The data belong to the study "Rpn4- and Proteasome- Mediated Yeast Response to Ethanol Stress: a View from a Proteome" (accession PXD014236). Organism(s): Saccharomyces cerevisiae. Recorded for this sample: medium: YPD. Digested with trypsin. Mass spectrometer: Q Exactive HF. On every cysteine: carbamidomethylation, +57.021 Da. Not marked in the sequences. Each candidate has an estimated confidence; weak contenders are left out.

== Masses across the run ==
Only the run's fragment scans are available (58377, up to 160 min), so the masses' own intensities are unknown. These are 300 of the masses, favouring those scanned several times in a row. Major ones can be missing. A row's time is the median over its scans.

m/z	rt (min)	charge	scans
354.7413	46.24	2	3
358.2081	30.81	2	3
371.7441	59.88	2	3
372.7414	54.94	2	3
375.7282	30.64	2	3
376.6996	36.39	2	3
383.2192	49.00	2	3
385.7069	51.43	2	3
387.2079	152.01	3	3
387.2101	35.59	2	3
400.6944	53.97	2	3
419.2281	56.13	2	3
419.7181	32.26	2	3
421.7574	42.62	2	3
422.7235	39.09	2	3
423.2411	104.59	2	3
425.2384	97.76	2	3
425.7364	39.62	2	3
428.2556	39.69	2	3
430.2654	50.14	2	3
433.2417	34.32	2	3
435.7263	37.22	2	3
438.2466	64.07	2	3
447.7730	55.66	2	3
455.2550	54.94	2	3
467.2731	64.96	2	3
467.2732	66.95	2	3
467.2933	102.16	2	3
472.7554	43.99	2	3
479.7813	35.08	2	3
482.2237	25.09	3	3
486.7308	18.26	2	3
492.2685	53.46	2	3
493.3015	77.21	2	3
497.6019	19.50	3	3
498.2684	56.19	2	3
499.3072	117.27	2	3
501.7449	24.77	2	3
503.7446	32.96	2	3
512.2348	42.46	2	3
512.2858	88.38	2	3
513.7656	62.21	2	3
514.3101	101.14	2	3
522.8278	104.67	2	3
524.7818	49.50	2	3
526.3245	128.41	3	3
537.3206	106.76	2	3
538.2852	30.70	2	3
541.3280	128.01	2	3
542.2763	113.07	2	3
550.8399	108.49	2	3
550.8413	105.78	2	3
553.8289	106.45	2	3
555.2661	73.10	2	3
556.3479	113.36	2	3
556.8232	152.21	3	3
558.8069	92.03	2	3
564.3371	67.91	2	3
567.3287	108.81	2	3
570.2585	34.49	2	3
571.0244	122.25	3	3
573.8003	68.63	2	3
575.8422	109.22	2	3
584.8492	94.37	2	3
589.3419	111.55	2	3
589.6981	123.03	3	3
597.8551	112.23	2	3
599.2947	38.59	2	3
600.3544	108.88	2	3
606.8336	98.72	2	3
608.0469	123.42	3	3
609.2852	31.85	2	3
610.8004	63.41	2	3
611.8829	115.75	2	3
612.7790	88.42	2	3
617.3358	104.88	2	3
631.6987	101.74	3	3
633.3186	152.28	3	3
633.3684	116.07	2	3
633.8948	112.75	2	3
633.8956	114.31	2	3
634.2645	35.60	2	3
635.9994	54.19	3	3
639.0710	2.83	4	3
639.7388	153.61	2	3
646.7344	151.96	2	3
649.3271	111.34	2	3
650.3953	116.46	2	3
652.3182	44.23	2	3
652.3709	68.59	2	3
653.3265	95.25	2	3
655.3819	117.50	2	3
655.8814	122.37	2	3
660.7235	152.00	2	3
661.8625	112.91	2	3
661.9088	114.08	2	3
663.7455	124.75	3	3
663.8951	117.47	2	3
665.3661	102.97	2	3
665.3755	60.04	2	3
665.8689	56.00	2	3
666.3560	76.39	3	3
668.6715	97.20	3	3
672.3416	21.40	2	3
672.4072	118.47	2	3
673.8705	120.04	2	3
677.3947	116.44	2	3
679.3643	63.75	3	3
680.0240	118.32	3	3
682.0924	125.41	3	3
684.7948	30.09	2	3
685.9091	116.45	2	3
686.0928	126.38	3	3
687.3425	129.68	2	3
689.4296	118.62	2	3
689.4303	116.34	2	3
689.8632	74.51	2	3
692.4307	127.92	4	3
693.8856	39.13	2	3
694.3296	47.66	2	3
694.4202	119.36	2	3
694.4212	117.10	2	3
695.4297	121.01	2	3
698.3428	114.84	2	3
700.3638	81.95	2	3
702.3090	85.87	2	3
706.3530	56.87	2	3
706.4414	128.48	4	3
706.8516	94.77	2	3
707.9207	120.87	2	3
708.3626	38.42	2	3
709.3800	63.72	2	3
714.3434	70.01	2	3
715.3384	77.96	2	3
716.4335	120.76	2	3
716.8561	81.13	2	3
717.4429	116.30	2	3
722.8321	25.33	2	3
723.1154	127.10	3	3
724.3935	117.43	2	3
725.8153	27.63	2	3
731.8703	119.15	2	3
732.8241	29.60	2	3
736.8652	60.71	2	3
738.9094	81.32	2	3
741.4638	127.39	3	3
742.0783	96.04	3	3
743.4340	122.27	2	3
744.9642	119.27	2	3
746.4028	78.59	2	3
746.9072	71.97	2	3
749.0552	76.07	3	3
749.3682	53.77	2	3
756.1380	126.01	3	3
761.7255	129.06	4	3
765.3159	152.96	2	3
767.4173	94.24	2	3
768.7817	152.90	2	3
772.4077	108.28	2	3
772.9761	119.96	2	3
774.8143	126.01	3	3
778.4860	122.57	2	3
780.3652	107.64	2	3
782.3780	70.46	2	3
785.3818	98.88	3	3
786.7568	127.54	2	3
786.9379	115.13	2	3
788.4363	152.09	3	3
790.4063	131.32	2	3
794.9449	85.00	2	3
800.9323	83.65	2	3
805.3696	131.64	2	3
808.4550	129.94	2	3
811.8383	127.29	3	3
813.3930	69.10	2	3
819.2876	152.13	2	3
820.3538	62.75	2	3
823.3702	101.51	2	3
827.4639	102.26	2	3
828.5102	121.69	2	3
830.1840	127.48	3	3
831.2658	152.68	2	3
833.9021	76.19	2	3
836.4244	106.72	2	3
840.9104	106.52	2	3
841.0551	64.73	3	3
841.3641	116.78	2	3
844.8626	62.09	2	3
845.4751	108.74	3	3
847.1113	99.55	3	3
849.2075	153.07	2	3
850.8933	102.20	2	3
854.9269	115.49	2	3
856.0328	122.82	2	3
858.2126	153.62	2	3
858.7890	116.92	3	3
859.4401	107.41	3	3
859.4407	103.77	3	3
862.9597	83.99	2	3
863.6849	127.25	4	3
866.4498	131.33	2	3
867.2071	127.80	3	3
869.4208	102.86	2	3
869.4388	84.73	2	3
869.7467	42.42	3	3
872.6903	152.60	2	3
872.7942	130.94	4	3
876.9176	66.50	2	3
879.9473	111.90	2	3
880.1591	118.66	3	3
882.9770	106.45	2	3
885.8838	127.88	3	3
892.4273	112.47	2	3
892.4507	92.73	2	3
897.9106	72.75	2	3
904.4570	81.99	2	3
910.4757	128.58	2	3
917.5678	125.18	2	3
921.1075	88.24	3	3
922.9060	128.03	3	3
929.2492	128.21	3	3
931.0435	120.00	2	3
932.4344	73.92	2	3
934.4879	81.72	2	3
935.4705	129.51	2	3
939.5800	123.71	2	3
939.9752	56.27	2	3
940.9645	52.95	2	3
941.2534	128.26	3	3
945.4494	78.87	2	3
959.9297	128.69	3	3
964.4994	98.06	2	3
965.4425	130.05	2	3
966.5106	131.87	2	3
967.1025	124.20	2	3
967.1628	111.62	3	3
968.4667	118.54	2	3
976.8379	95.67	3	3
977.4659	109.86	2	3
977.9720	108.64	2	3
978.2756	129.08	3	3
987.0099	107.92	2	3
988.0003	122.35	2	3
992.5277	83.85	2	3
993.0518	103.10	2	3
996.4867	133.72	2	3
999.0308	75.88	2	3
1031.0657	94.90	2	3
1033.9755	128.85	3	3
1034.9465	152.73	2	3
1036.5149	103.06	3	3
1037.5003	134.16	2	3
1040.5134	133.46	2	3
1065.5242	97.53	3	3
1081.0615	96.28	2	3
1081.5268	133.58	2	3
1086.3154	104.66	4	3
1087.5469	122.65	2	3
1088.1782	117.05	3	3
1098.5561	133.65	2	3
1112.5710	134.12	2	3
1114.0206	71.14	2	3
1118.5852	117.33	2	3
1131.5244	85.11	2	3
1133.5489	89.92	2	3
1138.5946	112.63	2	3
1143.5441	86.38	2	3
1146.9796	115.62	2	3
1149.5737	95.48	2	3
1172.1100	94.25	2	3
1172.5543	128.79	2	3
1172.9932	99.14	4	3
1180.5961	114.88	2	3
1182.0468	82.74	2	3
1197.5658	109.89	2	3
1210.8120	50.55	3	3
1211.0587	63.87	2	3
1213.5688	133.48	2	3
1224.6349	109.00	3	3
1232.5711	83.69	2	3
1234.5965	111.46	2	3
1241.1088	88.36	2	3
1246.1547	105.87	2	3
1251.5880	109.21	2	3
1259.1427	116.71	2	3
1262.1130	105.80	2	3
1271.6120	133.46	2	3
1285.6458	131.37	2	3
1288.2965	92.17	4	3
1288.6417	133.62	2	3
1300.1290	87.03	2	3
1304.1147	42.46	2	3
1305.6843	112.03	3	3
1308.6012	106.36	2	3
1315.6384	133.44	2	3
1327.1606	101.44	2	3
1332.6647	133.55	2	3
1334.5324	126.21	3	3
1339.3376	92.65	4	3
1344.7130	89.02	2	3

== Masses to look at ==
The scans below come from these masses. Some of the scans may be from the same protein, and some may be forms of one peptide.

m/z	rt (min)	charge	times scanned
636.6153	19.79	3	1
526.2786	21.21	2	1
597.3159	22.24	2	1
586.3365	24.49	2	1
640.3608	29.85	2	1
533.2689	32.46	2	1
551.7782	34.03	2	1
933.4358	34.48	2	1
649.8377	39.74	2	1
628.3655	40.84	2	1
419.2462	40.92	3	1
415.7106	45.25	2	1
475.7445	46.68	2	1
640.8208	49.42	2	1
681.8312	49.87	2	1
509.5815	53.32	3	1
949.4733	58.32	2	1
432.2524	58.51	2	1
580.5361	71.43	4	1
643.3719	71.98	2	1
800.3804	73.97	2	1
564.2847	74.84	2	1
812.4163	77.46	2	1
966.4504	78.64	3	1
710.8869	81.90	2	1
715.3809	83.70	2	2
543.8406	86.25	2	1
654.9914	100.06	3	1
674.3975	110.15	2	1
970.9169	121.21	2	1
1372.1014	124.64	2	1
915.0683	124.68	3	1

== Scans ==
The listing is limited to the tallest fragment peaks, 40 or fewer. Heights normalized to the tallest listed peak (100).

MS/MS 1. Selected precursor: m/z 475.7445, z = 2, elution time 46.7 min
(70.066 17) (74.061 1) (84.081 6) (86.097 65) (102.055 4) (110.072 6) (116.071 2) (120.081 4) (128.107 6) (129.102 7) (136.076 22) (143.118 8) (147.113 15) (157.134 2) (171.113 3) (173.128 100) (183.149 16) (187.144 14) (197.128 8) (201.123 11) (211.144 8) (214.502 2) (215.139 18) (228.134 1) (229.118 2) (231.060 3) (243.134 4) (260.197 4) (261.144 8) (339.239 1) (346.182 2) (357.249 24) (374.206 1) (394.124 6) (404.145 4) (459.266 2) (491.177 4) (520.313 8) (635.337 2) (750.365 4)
Peptide candidates:
1) SLDDYPIK, very strong, 99%
From: Hexokinase-2 (HXK2, P04807)
Annotated peaks:
a2 173.128
Imm-L/I 86.097
y3 357.249
Imm-Y 136.076
Imm-P 70.066
int. PI-CO 183.149
y1 147.113
b2 201.123
int. PI 211.144
y4 520.313
y1-H2O 129.102
int. DDY 394.124
Imm-K-NH3 84.081
y2 260.197
y6 750.365
int. DDYP 491.177
int. DD 231.060
int. LD 229.118
y5 635.337
y3-H2O 339.239
int. YPI 374.206

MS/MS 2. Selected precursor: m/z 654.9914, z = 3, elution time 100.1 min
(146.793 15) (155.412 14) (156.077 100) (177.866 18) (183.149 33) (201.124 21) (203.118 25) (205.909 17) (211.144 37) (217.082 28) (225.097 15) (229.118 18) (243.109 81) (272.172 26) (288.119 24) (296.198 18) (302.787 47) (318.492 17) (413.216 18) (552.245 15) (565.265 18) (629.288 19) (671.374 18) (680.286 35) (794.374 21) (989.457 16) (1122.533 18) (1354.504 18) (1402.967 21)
Peptide candidates:
1) KYGSEDILSELVSEAVSH, strong, 90%
From: T-complex protein 1 subunit theta (CCT8, P47079)
Annotated peaks:
y1 156.077
y2 243.109
b6 680.286
int. SEA 288.119
y6 629.288
y4 413.216
b5 565.265
b10 1122.533
y2-H2O 225.097

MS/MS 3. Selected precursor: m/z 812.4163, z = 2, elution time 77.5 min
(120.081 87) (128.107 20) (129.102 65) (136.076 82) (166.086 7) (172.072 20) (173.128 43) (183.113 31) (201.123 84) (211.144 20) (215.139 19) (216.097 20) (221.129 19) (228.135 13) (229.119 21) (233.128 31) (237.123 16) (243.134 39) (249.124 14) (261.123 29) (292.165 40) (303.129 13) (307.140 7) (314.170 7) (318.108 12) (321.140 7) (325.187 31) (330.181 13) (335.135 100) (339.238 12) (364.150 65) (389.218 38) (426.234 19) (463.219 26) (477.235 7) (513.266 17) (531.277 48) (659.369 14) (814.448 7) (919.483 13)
Peptide candidates:
1) VTFDIEPYKPINTS, strong, 90%
From: Eukaryotic peptide chain release factor subunit 1 (SUP45, P12385)
Annotated peaks:
Imm-F 120.081
b2 201.123
Imm-Y 136.076
int. TFD 364.150
y5 531.277
a2 173.128
int. YK 292.165
int. IE 243.134
int. PYK 389.218
b2-H2O 183.113
int. PIN 325.187
int. PY-CO 233.128
int. PY 261.123
b4 463.219
int. DI 229.119
int. PI 211.144
int. NT 216.097
int. TF-CO 221.129
int. PINT 426.234
int. IE-CO 215.139
y5-H2O 513.266
int. TF 249.124
y6 659.369
y8 919.483
y3-H2O 303.129
int. IN 228.135
b3-H2O 330.181
int. KPI 339.238
int. TFDI 477.235
y3 321.140

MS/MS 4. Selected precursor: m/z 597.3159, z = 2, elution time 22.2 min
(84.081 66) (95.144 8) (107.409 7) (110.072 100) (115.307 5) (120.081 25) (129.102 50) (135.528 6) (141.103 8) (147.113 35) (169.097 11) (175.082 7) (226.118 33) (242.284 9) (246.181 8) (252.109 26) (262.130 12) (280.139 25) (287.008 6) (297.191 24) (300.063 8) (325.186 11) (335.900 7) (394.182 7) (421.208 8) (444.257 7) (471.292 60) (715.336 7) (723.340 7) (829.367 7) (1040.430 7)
Peptide candidates:
1) AAHNVTEPGAVK, strong, 90%
From: T-complex protein 1 subunit theta (CCT8, P47079)
Annotated peaks:
Imm-H 110.072
Imm-K-NH3 84.081
y5 471.292
y1-H2O 129.102
y1 147.113
int. PGA 226.118
int. HN 252.109
b3 280.139
b3-H2O 262.130
int. PGAV 325.186
y2 246.181
b7 723.340
b4 394.182

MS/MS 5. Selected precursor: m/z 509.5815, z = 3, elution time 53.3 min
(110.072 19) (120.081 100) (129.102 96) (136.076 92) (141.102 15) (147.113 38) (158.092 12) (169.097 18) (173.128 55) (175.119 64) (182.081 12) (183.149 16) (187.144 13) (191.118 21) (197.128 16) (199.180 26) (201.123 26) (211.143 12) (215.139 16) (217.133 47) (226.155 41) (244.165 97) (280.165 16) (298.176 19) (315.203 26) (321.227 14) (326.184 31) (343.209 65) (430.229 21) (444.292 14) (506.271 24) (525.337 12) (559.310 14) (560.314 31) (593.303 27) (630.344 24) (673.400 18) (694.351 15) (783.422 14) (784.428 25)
Peptide candidates:
1) DKPFVMDTSYPAR, strong, 90%
From: Hexokinase-2 (HXK2, P04807)
Annotated peaks:
Imm-F 120.081
Imm-Y 136.076
y3 343.209
y1 175.119
y3-NH3 326.184
y5 593.303
y4 506.271
y6 694.351
y1-NH3 158.092

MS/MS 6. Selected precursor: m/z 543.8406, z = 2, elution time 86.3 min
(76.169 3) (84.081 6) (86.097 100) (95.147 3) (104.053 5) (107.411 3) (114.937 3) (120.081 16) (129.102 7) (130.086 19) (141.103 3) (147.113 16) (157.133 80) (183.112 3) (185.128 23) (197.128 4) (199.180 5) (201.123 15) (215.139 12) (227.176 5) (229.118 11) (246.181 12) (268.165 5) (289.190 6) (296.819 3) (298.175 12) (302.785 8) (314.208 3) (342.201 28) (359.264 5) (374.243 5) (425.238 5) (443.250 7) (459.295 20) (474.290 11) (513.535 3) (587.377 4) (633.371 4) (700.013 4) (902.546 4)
Peptide candidates:
1) ALTTLIDLVK, very strong, 99%
From: Proteasome component ECM29 (ECM29, P38737)
Annotated peaks:
Imm-L/I 86.097
a2 157.133
int. LID 342.201
b2 185.128
y1-NH3 130.086
y1 147.113
int. ID-CO 201.123
y2 246.181
int. LT 215.139
int. ID 229.118
y4 474.290
int. TLID 443.250
y1-H2O 129.102
Imm-K-NH3 84.081
y3 359.264
int. LI 227.176
b3-H2O 268.165
int. LI-CO 199.180
y5 587.377
y8 902.546
int. LT-H2O 197.128

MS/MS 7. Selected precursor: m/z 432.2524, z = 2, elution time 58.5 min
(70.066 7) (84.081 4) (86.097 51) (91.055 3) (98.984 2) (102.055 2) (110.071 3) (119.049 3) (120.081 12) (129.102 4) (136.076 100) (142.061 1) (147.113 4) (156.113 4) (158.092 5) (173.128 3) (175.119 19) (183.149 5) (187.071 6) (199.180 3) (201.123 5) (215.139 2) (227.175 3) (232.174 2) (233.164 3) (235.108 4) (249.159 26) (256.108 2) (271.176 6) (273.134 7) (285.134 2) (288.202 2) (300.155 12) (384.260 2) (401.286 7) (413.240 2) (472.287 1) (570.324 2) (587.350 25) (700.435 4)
Peptide candidates:
1) YLGELLR, weak, 50%
2) YLGEILR, weak, 50%
These differ only by I and L, which have the same mass.
From: Hexokinase-2 (HXK2, P04807) (or a close relative)
Annotated peaks, taking the likeliest candidate:
Imm-Y 136.076
Imm-L/I 86.097
a2 249.159
y5 587.350
y1 175.119
int. LGE 300.155
y3 401.286
y2-NH3 271.176
int. GE 187.071
y1-NH3 158.092
y6 700.435
int. LL-CO 199.180
int. LL 227.175
y3-NH3 384.260
int. LGEL 413.240
y2 288.202
Imm-E 102.055
y5-NH3 570.324

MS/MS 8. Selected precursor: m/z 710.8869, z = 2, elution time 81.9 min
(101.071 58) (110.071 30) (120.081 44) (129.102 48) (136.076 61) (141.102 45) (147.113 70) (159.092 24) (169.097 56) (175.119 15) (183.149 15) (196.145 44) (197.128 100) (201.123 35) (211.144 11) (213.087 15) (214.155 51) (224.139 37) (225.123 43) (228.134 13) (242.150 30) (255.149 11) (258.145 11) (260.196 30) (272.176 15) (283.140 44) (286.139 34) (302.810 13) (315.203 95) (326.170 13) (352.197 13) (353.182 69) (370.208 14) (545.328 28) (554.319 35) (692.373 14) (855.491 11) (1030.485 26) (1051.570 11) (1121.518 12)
Peptide candidates:
1) QLQYETLGDILK, strong, 90%
From: Proteasome component ECM29 (ECM29, P38737)
Annotated peaks:
y1 147.113
b3-NH3 353.182
Imm-Y 136.076
a1 101.071
a2 214.155
y1-H2O 129.102
b2-NH3 225.123
b2-H2O 224.139
int. LGD 286.139
b2 242.150
y2 260.196
y5 545.328
b9-H2O 1030.485
b3 370.208
b3-H2O 352.197
y9 1051.570

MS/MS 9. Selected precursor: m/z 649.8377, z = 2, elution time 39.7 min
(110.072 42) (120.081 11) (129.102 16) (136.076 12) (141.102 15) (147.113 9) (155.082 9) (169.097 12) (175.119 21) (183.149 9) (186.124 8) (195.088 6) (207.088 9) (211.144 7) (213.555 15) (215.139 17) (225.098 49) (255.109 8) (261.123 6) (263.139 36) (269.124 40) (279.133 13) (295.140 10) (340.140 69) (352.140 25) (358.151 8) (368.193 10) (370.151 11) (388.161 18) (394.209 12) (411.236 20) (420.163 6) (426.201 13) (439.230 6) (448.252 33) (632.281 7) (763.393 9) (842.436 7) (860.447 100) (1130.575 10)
Peptide candidates:
1) APGNVPLSDTTAR, strong, 90%
From: Elongator complex protein 4 (ELP4, Q02884)
Annotated peaks:
y8 860.447
int. PGN 269.124
y4 448.252
y1 175.119
a5 411.236
a2 141.102
b2 169.097
int. PGNV 368.193
y11 1130.575
y7 763.393
y8-H2O 842.436
b5 439.230

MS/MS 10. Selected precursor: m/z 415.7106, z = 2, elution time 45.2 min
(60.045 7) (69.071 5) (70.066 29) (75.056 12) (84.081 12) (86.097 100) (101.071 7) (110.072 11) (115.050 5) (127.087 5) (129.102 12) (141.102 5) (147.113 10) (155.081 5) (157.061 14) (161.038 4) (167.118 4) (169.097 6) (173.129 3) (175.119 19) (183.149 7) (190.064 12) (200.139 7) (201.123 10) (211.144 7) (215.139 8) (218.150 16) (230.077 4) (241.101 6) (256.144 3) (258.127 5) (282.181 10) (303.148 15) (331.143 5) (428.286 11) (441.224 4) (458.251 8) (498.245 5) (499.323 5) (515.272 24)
Peptide candidates:
1) SDIGPWR, strong, 90%
From: SEC14 cytosolic factor (SEC14, P24280) (or a close relative)
Annotated peaks:
Imm-L/I 86.097
Imm-P 70.066
y4 515.272
y1 175.119
y3 458.251
a1 60.045
int. GP 155.081
y4-NH3 498.245
int. GP-CO 127.087
y3-NH3 441.224

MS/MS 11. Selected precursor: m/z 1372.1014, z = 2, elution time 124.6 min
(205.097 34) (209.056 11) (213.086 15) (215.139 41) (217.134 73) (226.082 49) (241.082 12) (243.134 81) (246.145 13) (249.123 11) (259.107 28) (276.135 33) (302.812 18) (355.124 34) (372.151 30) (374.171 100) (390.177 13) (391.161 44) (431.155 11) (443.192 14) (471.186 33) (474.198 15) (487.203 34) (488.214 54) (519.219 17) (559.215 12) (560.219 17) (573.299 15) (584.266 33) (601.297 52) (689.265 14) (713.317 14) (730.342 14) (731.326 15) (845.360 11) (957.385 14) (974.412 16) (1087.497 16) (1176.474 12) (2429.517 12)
Peptide candidates:
1) IEEDPFENLEDTDDLFQNEFGIN, strong, 90%
From: Hexokinase-2 (HXK2, P04807)
Annotated peaks:
int. PFE 374.171
b2 243.134
int. PFEN 488.214
int. PFENL 601.297
int. FEN 391.161
a2 215.139
b4 487.203
int. QNE 372.151
int. FQNE 519.219
b8 974.412
b9 1087.497
b6 731.326
b8-NH3 957.385
b6-H2O 713.317
int. PFENLE 730.342
int. FQN 390.177
y2 246.145

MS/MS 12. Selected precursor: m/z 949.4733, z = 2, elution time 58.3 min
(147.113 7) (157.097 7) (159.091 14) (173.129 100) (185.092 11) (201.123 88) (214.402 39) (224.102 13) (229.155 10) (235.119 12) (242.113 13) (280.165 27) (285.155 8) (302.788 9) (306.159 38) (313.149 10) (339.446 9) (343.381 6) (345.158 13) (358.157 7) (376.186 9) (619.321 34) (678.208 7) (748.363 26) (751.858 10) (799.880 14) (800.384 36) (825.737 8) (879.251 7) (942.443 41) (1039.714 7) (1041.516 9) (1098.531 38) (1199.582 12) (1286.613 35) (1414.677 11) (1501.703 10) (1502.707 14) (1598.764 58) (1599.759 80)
Peptide candidates: unknown

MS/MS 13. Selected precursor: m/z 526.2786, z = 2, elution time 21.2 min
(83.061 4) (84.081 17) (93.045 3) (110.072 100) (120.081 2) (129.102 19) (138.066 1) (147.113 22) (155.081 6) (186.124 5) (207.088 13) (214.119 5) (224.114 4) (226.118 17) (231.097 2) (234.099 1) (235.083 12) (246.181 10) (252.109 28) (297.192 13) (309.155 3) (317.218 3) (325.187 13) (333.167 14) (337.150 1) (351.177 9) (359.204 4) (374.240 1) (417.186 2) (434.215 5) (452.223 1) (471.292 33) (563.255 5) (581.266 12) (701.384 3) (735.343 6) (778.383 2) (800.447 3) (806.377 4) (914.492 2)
Relative to scan 4, the neutral mass is about 142.07 Da lighter. Recurring here: that scan's y1, y2 and y5. Shifted by that mass: scan 4's b4 to 252.109 (b2 here), b7 to 581.266 (b5 here).
Peptide candidates:
1) HNVTEPGAVK, very strong, 99%
From: T-complex protein 1 subunit theta (CCT8, P47079)
Annotated peaks:
Imm-H 110.072
y5 471.292
b2 252.109
y1 147.113
y1-H2O 129.102
Imm-K-NH3 84.081
int. PGA 226.118
b3-H2O 333.167
int. PGAV 325.187
b5 581.266
b2-NH3 235.083
y2 246.181
b3 351.177
int. PG 155.081
b7 735.343
int. NV-CO 186.124
b5-H2O 563.255
b4-H2O 434.215
int. NV 214.119
a2 224.114
b8 806.377
y7 701.384
y3 317.218
y8 800.447
int. TE 231.097
y9 914.492
a8 778.383
b2-H2O 234.099
y4 374.240
b4 452.223

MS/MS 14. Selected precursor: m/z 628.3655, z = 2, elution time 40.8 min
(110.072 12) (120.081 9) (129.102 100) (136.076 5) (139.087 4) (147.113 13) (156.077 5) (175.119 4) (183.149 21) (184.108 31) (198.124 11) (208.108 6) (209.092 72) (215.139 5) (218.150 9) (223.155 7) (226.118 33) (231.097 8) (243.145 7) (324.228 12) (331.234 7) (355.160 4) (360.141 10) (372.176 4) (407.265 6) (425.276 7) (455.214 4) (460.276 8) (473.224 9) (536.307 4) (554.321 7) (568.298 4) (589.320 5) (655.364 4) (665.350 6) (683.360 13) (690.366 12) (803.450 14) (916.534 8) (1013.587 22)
Peptide candidates:
1) NKPLLTEELAK, very strong, 99%
From: Transcription initiation factor TFIID subunit 14 (TAF14, P35189)
Annotated peaks:
y1-H2O 129.102
b2-NH3 226.118
y9 1013.587
y7 803.450
int. PLLTEE 683.360
y1 147.113
y6 690.366
int. PLL 324.228
int. TEE 360.141
int. LTEE 473.224
y2 218.150
y4 460.276
y8 916.534
int. PLLT 425.276
b2 243.145
y3 331.234
int. PLLTE 554.321
y5 589.320
int. EEL 372.176

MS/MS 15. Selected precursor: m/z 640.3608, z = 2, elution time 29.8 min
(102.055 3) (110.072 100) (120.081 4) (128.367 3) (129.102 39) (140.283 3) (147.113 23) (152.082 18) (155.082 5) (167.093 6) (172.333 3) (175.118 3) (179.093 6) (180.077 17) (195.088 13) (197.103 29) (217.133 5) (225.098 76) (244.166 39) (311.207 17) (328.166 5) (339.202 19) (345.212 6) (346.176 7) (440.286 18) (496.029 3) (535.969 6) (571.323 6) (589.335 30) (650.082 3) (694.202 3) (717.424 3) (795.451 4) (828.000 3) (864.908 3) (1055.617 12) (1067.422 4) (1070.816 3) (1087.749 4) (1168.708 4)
Peptide candidates:
1) HSPGAIKPFTPK, very strong, 99%
From: Proteasome component ECM29 (ECM29, P38737)
Annotated peaks:
Imm-H 110.072
b2 225.098
y1-H2O 129.102
y2 244.166
y5 589.335
a2 197.103
y1 147.113
int. PGAI 339.202
y10 1055.617
int. PFT 346.176
y3 345.212
y5-H2O 571.323
int. PG 155.082
int. PFT-H2O 328.166
Imm-F 120.081
y6 717.424

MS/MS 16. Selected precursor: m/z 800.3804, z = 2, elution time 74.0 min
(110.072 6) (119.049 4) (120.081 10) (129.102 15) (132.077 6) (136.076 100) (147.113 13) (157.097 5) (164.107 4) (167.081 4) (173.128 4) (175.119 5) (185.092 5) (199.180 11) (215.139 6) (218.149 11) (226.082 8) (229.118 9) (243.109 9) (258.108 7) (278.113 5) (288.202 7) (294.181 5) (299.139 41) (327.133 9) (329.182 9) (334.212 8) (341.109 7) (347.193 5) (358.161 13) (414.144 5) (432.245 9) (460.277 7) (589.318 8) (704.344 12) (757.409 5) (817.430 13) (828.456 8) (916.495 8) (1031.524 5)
Peptide candidates:
1) YYNQDVLDELEAK, very strong, 99%
From: Proteasome-interacting protein CIC1 (CIC1, P38779)
Annotated peaks:
Imm-Y 136.076
a2 299.139
y1-H2O 129.102
y7 817.430
int. LDE 358.161
y1 147.113
y6 704.344
y2 218.149
y3-H2O 329.182
b2 327.133
int. NQ 243.109
int. LD 229.118
y5 589.318
y8 916.495
y4 460.277
y9 1031.524
int. YN 278.113
y3 347.193

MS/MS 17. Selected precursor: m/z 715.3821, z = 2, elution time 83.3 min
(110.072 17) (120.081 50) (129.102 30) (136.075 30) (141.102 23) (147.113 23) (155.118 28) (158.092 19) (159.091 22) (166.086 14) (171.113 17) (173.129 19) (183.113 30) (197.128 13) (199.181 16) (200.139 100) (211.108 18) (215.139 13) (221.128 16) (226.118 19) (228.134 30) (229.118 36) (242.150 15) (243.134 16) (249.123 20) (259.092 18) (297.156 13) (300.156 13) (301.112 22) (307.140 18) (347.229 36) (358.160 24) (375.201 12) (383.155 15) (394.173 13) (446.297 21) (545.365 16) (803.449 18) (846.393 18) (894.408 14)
Peptide candidates:
1) NLNDAVEEVVSLK, very strong, 99%
From: MICOS complex subunit MIC60 (MIC60, P36112)
Annotated peaks:
a2 200.139
y3 347.229
b2 228.134
y1-H2O 129.102
int. VEE 358.160
y1 147.113
int. NDA 301.112
y4 446.297
b2-NH3 211.108
y7 803.449
y5 545.365
int. AVE 300.156

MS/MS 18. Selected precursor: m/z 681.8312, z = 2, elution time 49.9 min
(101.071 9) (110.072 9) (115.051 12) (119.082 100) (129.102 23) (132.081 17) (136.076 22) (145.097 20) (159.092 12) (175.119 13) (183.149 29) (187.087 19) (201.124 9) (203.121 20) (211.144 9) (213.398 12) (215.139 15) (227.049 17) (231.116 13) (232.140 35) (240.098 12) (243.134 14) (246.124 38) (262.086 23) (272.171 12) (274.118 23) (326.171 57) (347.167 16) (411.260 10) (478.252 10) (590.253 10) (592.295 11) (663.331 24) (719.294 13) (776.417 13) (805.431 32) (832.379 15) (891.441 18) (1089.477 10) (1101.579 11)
Peptide candidates:
1) TCPLDIANTETK, strong, 90%
From: T-complex protein 1 subunit theta (CCT8, P47079)
Annotated peaks:
y6 663.331
b2 262.086
y1-H2O 129.102
y8 891.441
y7 776.417
y10 1101.579
y5 592.295
y4 478.252

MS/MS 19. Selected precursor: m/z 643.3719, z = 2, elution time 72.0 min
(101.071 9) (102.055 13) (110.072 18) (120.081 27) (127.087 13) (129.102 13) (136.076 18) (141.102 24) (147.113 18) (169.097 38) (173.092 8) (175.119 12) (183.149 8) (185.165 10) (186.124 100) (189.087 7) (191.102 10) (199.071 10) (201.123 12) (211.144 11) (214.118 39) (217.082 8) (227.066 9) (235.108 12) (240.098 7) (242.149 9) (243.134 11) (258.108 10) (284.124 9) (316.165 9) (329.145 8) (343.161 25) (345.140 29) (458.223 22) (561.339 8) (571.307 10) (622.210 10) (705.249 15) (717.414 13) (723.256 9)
Peptide candidates:
1) NVELISEQLIK, weak, 60%
From: Proteasome-interacting protein CIC1 (CIC1, P38779), if the peptide is right
Annotated peaks:
a2 186.124
b2 214.118
int. SEQ 345.140
b3 343.161
int. ISEQ 458.223
y1 147.113
Imm-E 102.055
y1-H2O 129.102
y6 717.414
Imm-Q 101.071

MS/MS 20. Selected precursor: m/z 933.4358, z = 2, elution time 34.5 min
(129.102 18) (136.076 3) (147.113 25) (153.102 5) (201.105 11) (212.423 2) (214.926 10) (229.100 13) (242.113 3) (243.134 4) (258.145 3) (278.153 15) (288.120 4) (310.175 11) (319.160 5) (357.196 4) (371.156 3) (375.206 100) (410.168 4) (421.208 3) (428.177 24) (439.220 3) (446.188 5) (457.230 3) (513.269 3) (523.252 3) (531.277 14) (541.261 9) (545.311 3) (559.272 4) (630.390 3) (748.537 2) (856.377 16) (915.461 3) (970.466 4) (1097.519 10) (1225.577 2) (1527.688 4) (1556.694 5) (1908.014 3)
Peptide candidates:
1) LGSPDRDDIQQNSEYK at M+1, strong, 90%
From: Elongator complex protein 4 (ELP4, Q02884)
Annotated peaks:
y1 147.113
y1-H2O 129.102
b8 856.377
y2 310.175
b10 1097.519
b2-H2O 153.102
Imm-Y 136.076
b3 258.145
int. GSP 242.113
y3 439.220
y3-H2O 421.208
b11 1225.577

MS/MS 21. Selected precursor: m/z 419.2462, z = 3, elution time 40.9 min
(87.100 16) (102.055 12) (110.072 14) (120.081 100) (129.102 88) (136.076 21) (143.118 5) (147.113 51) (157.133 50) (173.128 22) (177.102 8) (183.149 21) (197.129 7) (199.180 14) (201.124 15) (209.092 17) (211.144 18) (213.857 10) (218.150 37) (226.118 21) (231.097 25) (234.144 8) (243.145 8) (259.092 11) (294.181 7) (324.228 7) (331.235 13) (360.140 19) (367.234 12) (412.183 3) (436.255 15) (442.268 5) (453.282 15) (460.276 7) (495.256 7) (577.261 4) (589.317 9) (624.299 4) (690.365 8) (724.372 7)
The same neutral mass as scan 14, in a different charge state and at about the same time. Recurring here: scan 14's b2, y1, y2, y3, y4, y5 and y6.
Peptide candidates:
1) NKPLLTEELAK, very strong, 99%
From: Transcription initiation factor TFIID subunit 14 (TAF14, P35189)
Annotated peaks:
y1-H2O 129.102
y1 147.113
y2 218.150
b2-NH3 226.118
int. TEE 360.140
b4-NH3 436.255
y2-NH3 201.124
b4 453.282
y3 331.235
Imm-E 102.055
y5 589.317
y6 690.365
b2 243.145
y4 460.276
int. PLL 324.228
y4-H2O 442.268

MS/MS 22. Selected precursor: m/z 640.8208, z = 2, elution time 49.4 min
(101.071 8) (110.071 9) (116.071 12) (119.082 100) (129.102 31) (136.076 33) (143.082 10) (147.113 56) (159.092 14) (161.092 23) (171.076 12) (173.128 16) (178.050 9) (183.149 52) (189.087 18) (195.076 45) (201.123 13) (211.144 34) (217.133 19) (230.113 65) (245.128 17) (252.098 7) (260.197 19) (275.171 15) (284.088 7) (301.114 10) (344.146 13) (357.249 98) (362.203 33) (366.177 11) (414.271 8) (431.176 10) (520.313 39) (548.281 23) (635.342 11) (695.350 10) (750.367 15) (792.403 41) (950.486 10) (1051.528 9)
Compared with scan 1, this peptide measures about 330.15 Da heavier. The peaks in common include that scan's y1, y2, y3, y4, y5 and y6.
Peptide candidates:
1) TQTSLDDYPIK, very strong, 99%
From: Hexokinase-2 (HXK2, P04807)
Annotated peaks:
y3 357.249
b2 230.113
y1 147.113
y4 520.313
Imm-Y 136.076
y1-H2O 129.102
y2 260.197
y6 750.367
int. LDD 344.146
y5 635.342
y8 950.486
int. SLDD 431.176
y9 1051.528
Imm-Q 101.071

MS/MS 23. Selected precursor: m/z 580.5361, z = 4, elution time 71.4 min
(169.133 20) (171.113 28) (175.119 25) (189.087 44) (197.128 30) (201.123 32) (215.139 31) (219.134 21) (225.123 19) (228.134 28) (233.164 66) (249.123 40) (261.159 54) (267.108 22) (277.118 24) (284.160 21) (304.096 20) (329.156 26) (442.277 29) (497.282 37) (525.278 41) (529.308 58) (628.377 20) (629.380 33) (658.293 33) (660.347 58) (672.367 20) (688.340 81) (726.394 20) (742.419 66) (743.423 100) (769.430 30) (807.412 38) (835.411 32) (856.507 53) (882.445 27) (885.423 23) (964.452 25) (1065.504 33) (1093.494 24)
Peptide candidates:
1) DGRPVYFEELGAVNLHEMNK at M+1, strong, 90%
From: SEC14 cytosolic factor (SEC14, P24280)
Annotated peaks:
b6 688.340
a6 660.347
y2 261.159
b5 525.278
a7 807.412
a5 497.282
y5 658.293
a9 1065.504
b7 835.411
int. GAV 228.134
b3 329.156
b8 964.452
b9 1093.494
y7 885.423

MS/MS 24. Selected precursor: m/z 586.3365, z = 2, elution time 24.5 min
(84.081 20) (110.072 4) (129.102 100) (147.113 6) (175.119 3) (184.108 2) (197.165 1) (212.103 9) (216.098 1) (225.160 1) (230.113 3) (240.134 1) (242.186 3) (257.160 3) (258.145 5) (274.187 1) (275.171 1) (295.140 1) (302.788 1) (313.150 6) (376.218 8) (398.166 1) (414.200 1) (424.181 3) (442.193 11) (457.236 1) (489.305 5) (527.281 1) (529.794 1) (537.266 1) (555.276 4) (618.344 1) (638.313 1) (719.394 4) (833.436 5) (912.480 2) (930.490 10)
Peptide candidates:
1) IKPNTEITQK, very strong, 99%
From: Proteasome component ECM29 (ECM29, P38737)
Annotated peaks:
y1-H2O 129.102
Imm-K-NH3 84.081
int. PNTE 442.193
y8 930.490
y3 376.218
y1 147.113
int. PNT 313.150
y7 833.436
y2-NH3 258.145
y4 489.305
int. PNTEI 555.276
y6 719.394
b2 242.186
y2-H2O 257.160
y8-H2O 912.480
int. PNT-H2O 295.140
y2 275.171
y9²⁺ 529.794
y5 618.344
b2-NH3 225.160
y8-NH3²⁺ 457.236

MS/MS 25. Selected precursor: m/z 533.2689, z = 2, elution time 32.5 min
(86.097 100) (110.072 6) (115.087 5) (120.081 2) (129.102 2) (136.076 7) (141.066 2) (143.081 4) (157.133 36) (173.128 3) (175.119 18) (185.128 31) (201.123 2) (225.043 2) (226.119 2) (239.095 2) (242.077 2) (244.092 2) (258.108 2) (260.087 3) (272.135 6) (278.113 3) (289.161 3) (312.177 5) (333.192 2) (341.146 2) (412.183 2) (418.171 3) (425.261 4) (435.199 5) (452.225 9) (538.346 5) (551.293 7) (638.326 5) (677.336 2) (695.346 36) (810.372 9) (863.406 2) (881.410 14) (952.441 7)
Peptide candidates:
1) IAADGSVYNR, very strong, 99%
From: Hexokinase-2 (HXK2, P04807)
Annotated peaks:
Imm-L/I 86.097
a2 157.133
y6 695.346
b2 185.128
y1 175.119
y8 881.410
y7 810.372
y3 452.225
y4 551.293
y9 952.441
Imm-Y 136.076
y2-NH3 272.135
int. AA-CO 115.087
y3-NH3 435.199
y5 638.326
int. AA 143.081
y2 289.161
int. YN 278.113
int. DGS 260.087
int. ADG 244.092
int. DGS-H2O 242.077
y6-H2O 677.336
int. AAD 258.108
y8-H2O 863.406

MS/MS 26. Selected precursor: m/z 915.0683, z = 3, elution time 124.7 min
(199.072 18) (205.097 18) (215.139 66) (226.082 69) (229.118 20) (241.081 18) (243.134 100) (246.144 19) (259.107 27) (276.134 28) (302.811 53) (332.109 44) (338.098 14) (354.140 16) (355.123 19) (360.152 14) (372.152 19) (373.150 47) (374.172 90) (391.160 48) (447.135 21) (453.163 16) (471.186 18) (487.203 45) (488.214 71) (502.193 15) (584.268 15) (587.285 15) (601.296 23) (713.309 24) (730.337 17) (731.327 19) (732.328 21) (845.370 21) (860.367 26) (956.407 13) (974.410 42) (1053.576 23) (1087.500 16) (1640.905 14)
Same neutral mass as scan 11, in a different charge state and at about the same time. Recurring here: that scan's b2, b4, b6, b8, b9 and y2.
Peptide candidates:
1) IEEDPFENLEDTDDLFQNEFGIN, strong, 90%
From: Hexokinase-2 (HXK2, P04807)
Annotated peaks:
b2 243.134
int. PFE 374.172
int. PFEN 488.214
a2 215.139
int. FEN 391.160
int. FEN-H2O 373.150
b4 487.203
int. DTD 332.109
b8 974.410
b7 860.367
b6-H2O 713.309
int. PFENL 601.296
int. DTDD 447.135
y2-NH3 229.118
y2 246.144
int. QNE 372.152
b6 731.327
int. PFENLE 730.337
b9 1087.500
int. QNE-H2O 354.140
b8-H2O 956.407

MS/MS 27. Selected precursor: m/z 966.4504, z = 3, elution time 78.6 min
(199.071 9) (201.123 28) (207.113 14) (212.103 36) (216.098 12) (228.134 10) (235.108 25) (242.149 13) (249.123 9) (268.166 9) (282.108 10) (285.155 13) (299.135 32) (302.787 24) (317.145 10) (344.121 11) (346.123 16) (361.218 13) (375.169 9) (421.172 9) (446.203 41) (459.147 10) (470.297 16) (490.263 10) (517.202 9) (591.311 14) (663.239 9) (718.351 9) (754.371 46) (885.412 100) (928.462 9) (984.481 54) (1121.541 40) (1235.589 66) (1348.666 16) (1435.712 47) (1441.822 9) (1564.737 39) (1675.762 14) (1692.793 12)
Peptide candidates:
1) FSQTVADNNDLQESINHVMYTEVSR, very strong, 99%
From: Proteasome component ECM29 (ECM29, P38737)
Annotated peaks:
y7 885.412
y10 1235.589
y8 984.481
y12 1435.712
y6 754.371
b4-H2O 446.203
y9 1121.541
y13 1564.737
int. SQT-H2O 299.135
int. TV 201.123
b2 235.108
y11 1348.666
a2 207.113
y14-NH3 1675.762
y5 591.311
int. LQ 242.149
y3 361.218
y14 1692.793
int. SQ 216.098
int. DNN 344.121
int. SQT 317.145
y4 490.263
int. IN 228.134
int. DNND 459.147
y12²⁺ 718.351

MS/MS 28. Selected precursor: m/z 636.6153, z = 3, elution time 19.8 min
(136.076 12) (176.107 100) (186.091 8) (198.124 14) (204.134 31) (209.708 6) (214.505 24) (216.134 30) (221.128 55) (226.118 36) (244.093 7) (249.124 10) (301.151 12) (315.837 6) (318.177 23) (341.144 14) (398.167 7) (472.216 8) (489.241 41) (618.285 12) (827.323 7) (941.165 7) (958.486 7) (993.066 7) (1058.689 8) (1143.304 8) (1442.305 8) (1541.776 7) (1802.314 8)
Peptide candidates:
1) FTSKPQDENNEEGNNGK, strong, 90%
From: Proteasome-interacting protein CIC1 (CIC1, P38779)
Annotated peaks:
a2 221.128
y5 489.241
y2 204.134
y3 318.177
int. PQD 341.144
y6 618.285
y3-NH3 301.151
b2 249.124
y5-NH3 472.216

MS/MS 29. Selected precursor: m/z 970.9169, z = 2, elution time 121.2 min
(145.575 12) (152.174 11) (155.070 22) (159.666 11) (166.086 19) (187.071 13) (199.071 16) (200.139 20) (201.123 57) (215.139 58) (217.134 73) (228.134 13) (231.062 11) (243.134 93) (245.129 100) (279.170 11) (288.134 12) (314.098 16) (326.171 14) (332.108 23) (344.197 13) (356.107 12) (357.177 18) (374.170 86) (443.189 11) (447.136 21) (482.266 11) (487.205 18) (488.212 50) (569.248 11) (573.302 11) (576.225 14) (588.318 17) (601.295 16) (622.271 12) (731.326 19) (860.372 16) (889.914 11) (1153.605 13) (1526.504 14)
Compared with scan 26, this peptide measures about 802.36 Da lighter. Shared peaks include that scan's b2, b4, b6 and b7.
Peptide candidates:
1) IEEDPFENLEDTDDLF, strong, 90%
From: Hexokinase-2 (HXK2, P04807)
Annotated peaks:
b2 243.134
int. PFE 374.170
a2 215.139
int. PFEN 488.212
int. DTD 332.108
int. DTDD 447.136
y1 166.086
b6 731.326
int. ENL 357.177
b4 487.205
b7 860.372
int. PFENL 601.295
int. DTD-H2O 314.098
y2 279.170

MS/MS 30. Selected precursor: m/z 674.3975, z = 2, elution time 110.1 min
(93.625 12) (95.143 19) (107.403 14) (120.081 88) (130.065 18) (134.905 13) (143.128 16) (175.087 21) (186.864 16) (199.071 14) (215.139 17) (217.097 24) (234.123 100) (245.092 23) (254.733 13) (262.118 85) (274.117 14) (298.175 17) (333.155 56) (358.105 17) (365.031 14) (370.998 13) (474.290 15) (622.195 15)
Peptide candidates:
1) NFALTTLIDLVK, strong, 90%
From: Proteasome component ECM29 (ECM29, P38737)
Annotated peaks:
a2 234.123
Imm-F 120.081
b2 262.118
b3 333.155
b2-NH3 245.092
int. LT 215.139
y4 474.290

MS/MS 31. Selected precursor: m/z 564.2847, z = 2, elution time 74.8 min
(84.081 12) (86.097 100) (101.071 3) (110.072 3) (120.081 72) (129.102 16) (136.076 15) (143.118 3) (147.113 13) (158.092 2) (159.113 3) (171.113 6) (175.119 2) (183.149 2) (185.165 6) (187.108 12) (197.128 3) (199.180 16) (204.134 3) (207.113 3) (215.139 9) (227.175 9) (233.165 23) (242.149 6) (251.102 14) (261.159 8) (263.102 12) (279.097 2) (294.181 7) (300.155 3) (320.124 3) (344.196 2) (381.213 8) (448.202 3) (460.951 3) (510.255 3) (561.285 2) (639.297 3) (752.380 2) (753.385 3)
Peptide candidates:
1) FDIIEESFK, very strong, 99%
From: Proteasome component ECM29 (ECM29, P38737)
Annotated peaks:
Imm-L/I 86.097
Imm-F 120.081
y1-H2O 129.102
int. II-CO 199.180
y1 147.113
Imm-K-NH3 84.081
b2 263.102
int. II 227.175
y3 381.213
y2 294.181
y4 510.255
y5 639.297
y6 752.380

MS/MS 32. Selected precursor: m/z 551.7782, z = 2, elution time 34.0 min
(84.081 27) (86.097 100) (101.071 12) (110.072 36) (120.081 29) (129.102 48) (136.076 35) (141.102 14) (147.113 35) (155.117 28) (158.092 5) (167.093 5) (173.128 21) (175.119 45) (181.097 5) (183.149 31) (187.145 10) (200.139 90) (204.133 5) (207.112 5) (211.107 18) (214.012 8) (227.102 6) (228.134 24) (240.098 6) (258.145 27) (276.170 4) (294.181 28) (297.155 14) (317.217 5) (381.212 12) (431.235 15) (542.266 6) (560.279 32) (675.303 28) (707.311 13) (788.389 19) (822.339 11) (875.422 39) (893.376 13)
Peptide candidates:
1) NLSIDEQQR, very strong, 99%
From: Proteasome component ECM29 (ECM29, P38737)
Annotated peaks:
Imm-L/I 86.097
a2 200.139
y1 175.119
y7 875.422
y4 560.279
y5 675.303
b2 228.134
y6 788.389
b2-NH3 211.107
y3 431.235
b3-H2O 297.155
Imm-Q 101.071
y4-H2O 542.266
y1-NH3 158.092

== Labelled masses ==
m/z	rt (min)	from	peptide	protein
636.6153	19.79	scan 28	FTSKPQDENNEEGNNGK	CIC1
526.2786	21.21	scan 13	HNVTEPGAVK	CCT8
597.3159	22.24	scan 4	AAHNVTEPGAVK	CCT8
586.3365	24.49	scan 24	IKPNTEITQK	ECM29
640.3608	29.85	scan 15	HSPGAIKPFTPK	ECM29
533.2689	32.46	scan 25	IAADGSVYNR	HXK2
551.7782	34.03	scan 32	NLSIDEQQR	ECM29
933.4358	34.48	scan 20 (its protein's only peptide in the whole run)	LGSPDRDDIQQNSEYK at M+1	ELP4 (rests on one peptide)
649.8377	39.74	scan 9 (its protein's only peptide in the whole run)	APGNVPLSDTTAR	ELP4 (rests on one peptide)
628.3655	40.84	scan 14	NKPLLTEELAK	TAF14
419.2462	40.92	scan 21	NKPLLTEELAK	TAF14
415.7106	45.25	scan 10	SDIGPWR	SEC14 (or a close relative)
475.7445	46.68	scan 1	SLDDYPIK	HXK2
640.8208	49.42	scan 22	TQTSLDDYPIK	HXK2
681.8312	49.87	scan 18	TCPLDIANTETK	CCT8
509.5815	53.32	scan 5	DKPFVMDTSYPAR	HXK2
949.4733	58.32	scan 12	unknown	-
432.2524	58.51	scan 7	YLGELLR (I or L uncertain)	HXK2 (or a close relative)
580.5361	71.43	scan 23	DGRPVYFEELGAVNLHEMNK at M+1	SEC14
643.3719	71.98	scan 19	NVELISEQLIK (uncertain)	CIC1, if the peptide is right
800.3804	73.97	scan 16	YYNQDVLDELEAK	CIC1
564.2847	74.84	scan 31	FDIIEESFK	ECM29
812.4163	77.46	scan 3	VTFDIEPYKPINTS	SUP45
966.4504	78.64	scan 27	FSQTVADNNDLQESINHVMYTEVSR	ECM29
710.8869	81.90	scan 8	QLQYETLGDILK	ECM29
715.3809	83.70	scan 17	NLNDAVEEVVSLK	MIC60
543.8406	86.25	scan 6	ALTTLIDLVK	ECM29
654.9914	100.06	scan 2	KYGSEDILSELVSEAVSH	CCT8
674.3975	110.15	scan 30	NFALTTLIDLVK	ECM29
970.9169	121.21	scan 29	IEEDPFENLEDTDDLF	HXK2
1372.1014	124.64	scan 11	IEEDPFENLEDTDDLFQNEFGIN	HXK2
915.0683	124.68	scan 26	IEEDPFENLEDTDDLFQNEFGIN	HXK2

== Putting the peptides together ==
- Scans 1, 5, 7, 11, 22, 25, 26 and 29: 7 peptides of Hexokinase-2 (HXK2, P04807). These scans cover residues 309-315, 337-372, 414-423 and 442-452 of its 486 residues. 1 of the peptides could also come from a close relative.
- Scans 2, 4, 13 and 18: 4 peptides of T-complex protein 1 subunit theta (CCT8, P47079). These scans cover residues 171-188, 251-262 and 480-491 of its 568 residues.
- Scans 6, 8, 15, 24, 27, 30, 31 and 32: 8 peptides of Proteasome component ECM29 (ECM29, P38737). These scans cover residues 422-433, 492-500, 546-554, 1296-1319, 1621-1645 and 1708-1717 of its 1868 residues.
- Scans 9 and 20: 2 peptides of Elongator complex protein 4 (ELP4, Q02884). These scans cover residues 40-52 and 220-235 of its 456 residues.
- Scans 10 and 23: 2 peptides of SEC14 cytosolic factor (SEC14, P24280). These scans cover residues 117-136 and 280-286 of its 304 residues. 1 of the peptides could also come from a close relative.
- Scans 16 and 28: 2 peptides of Proteasome-interacting protein CIC1 (CIC1, P38779). These scans cover residues 47-63 and 292-304 of its 376 residues. Scan 19 may belong here too.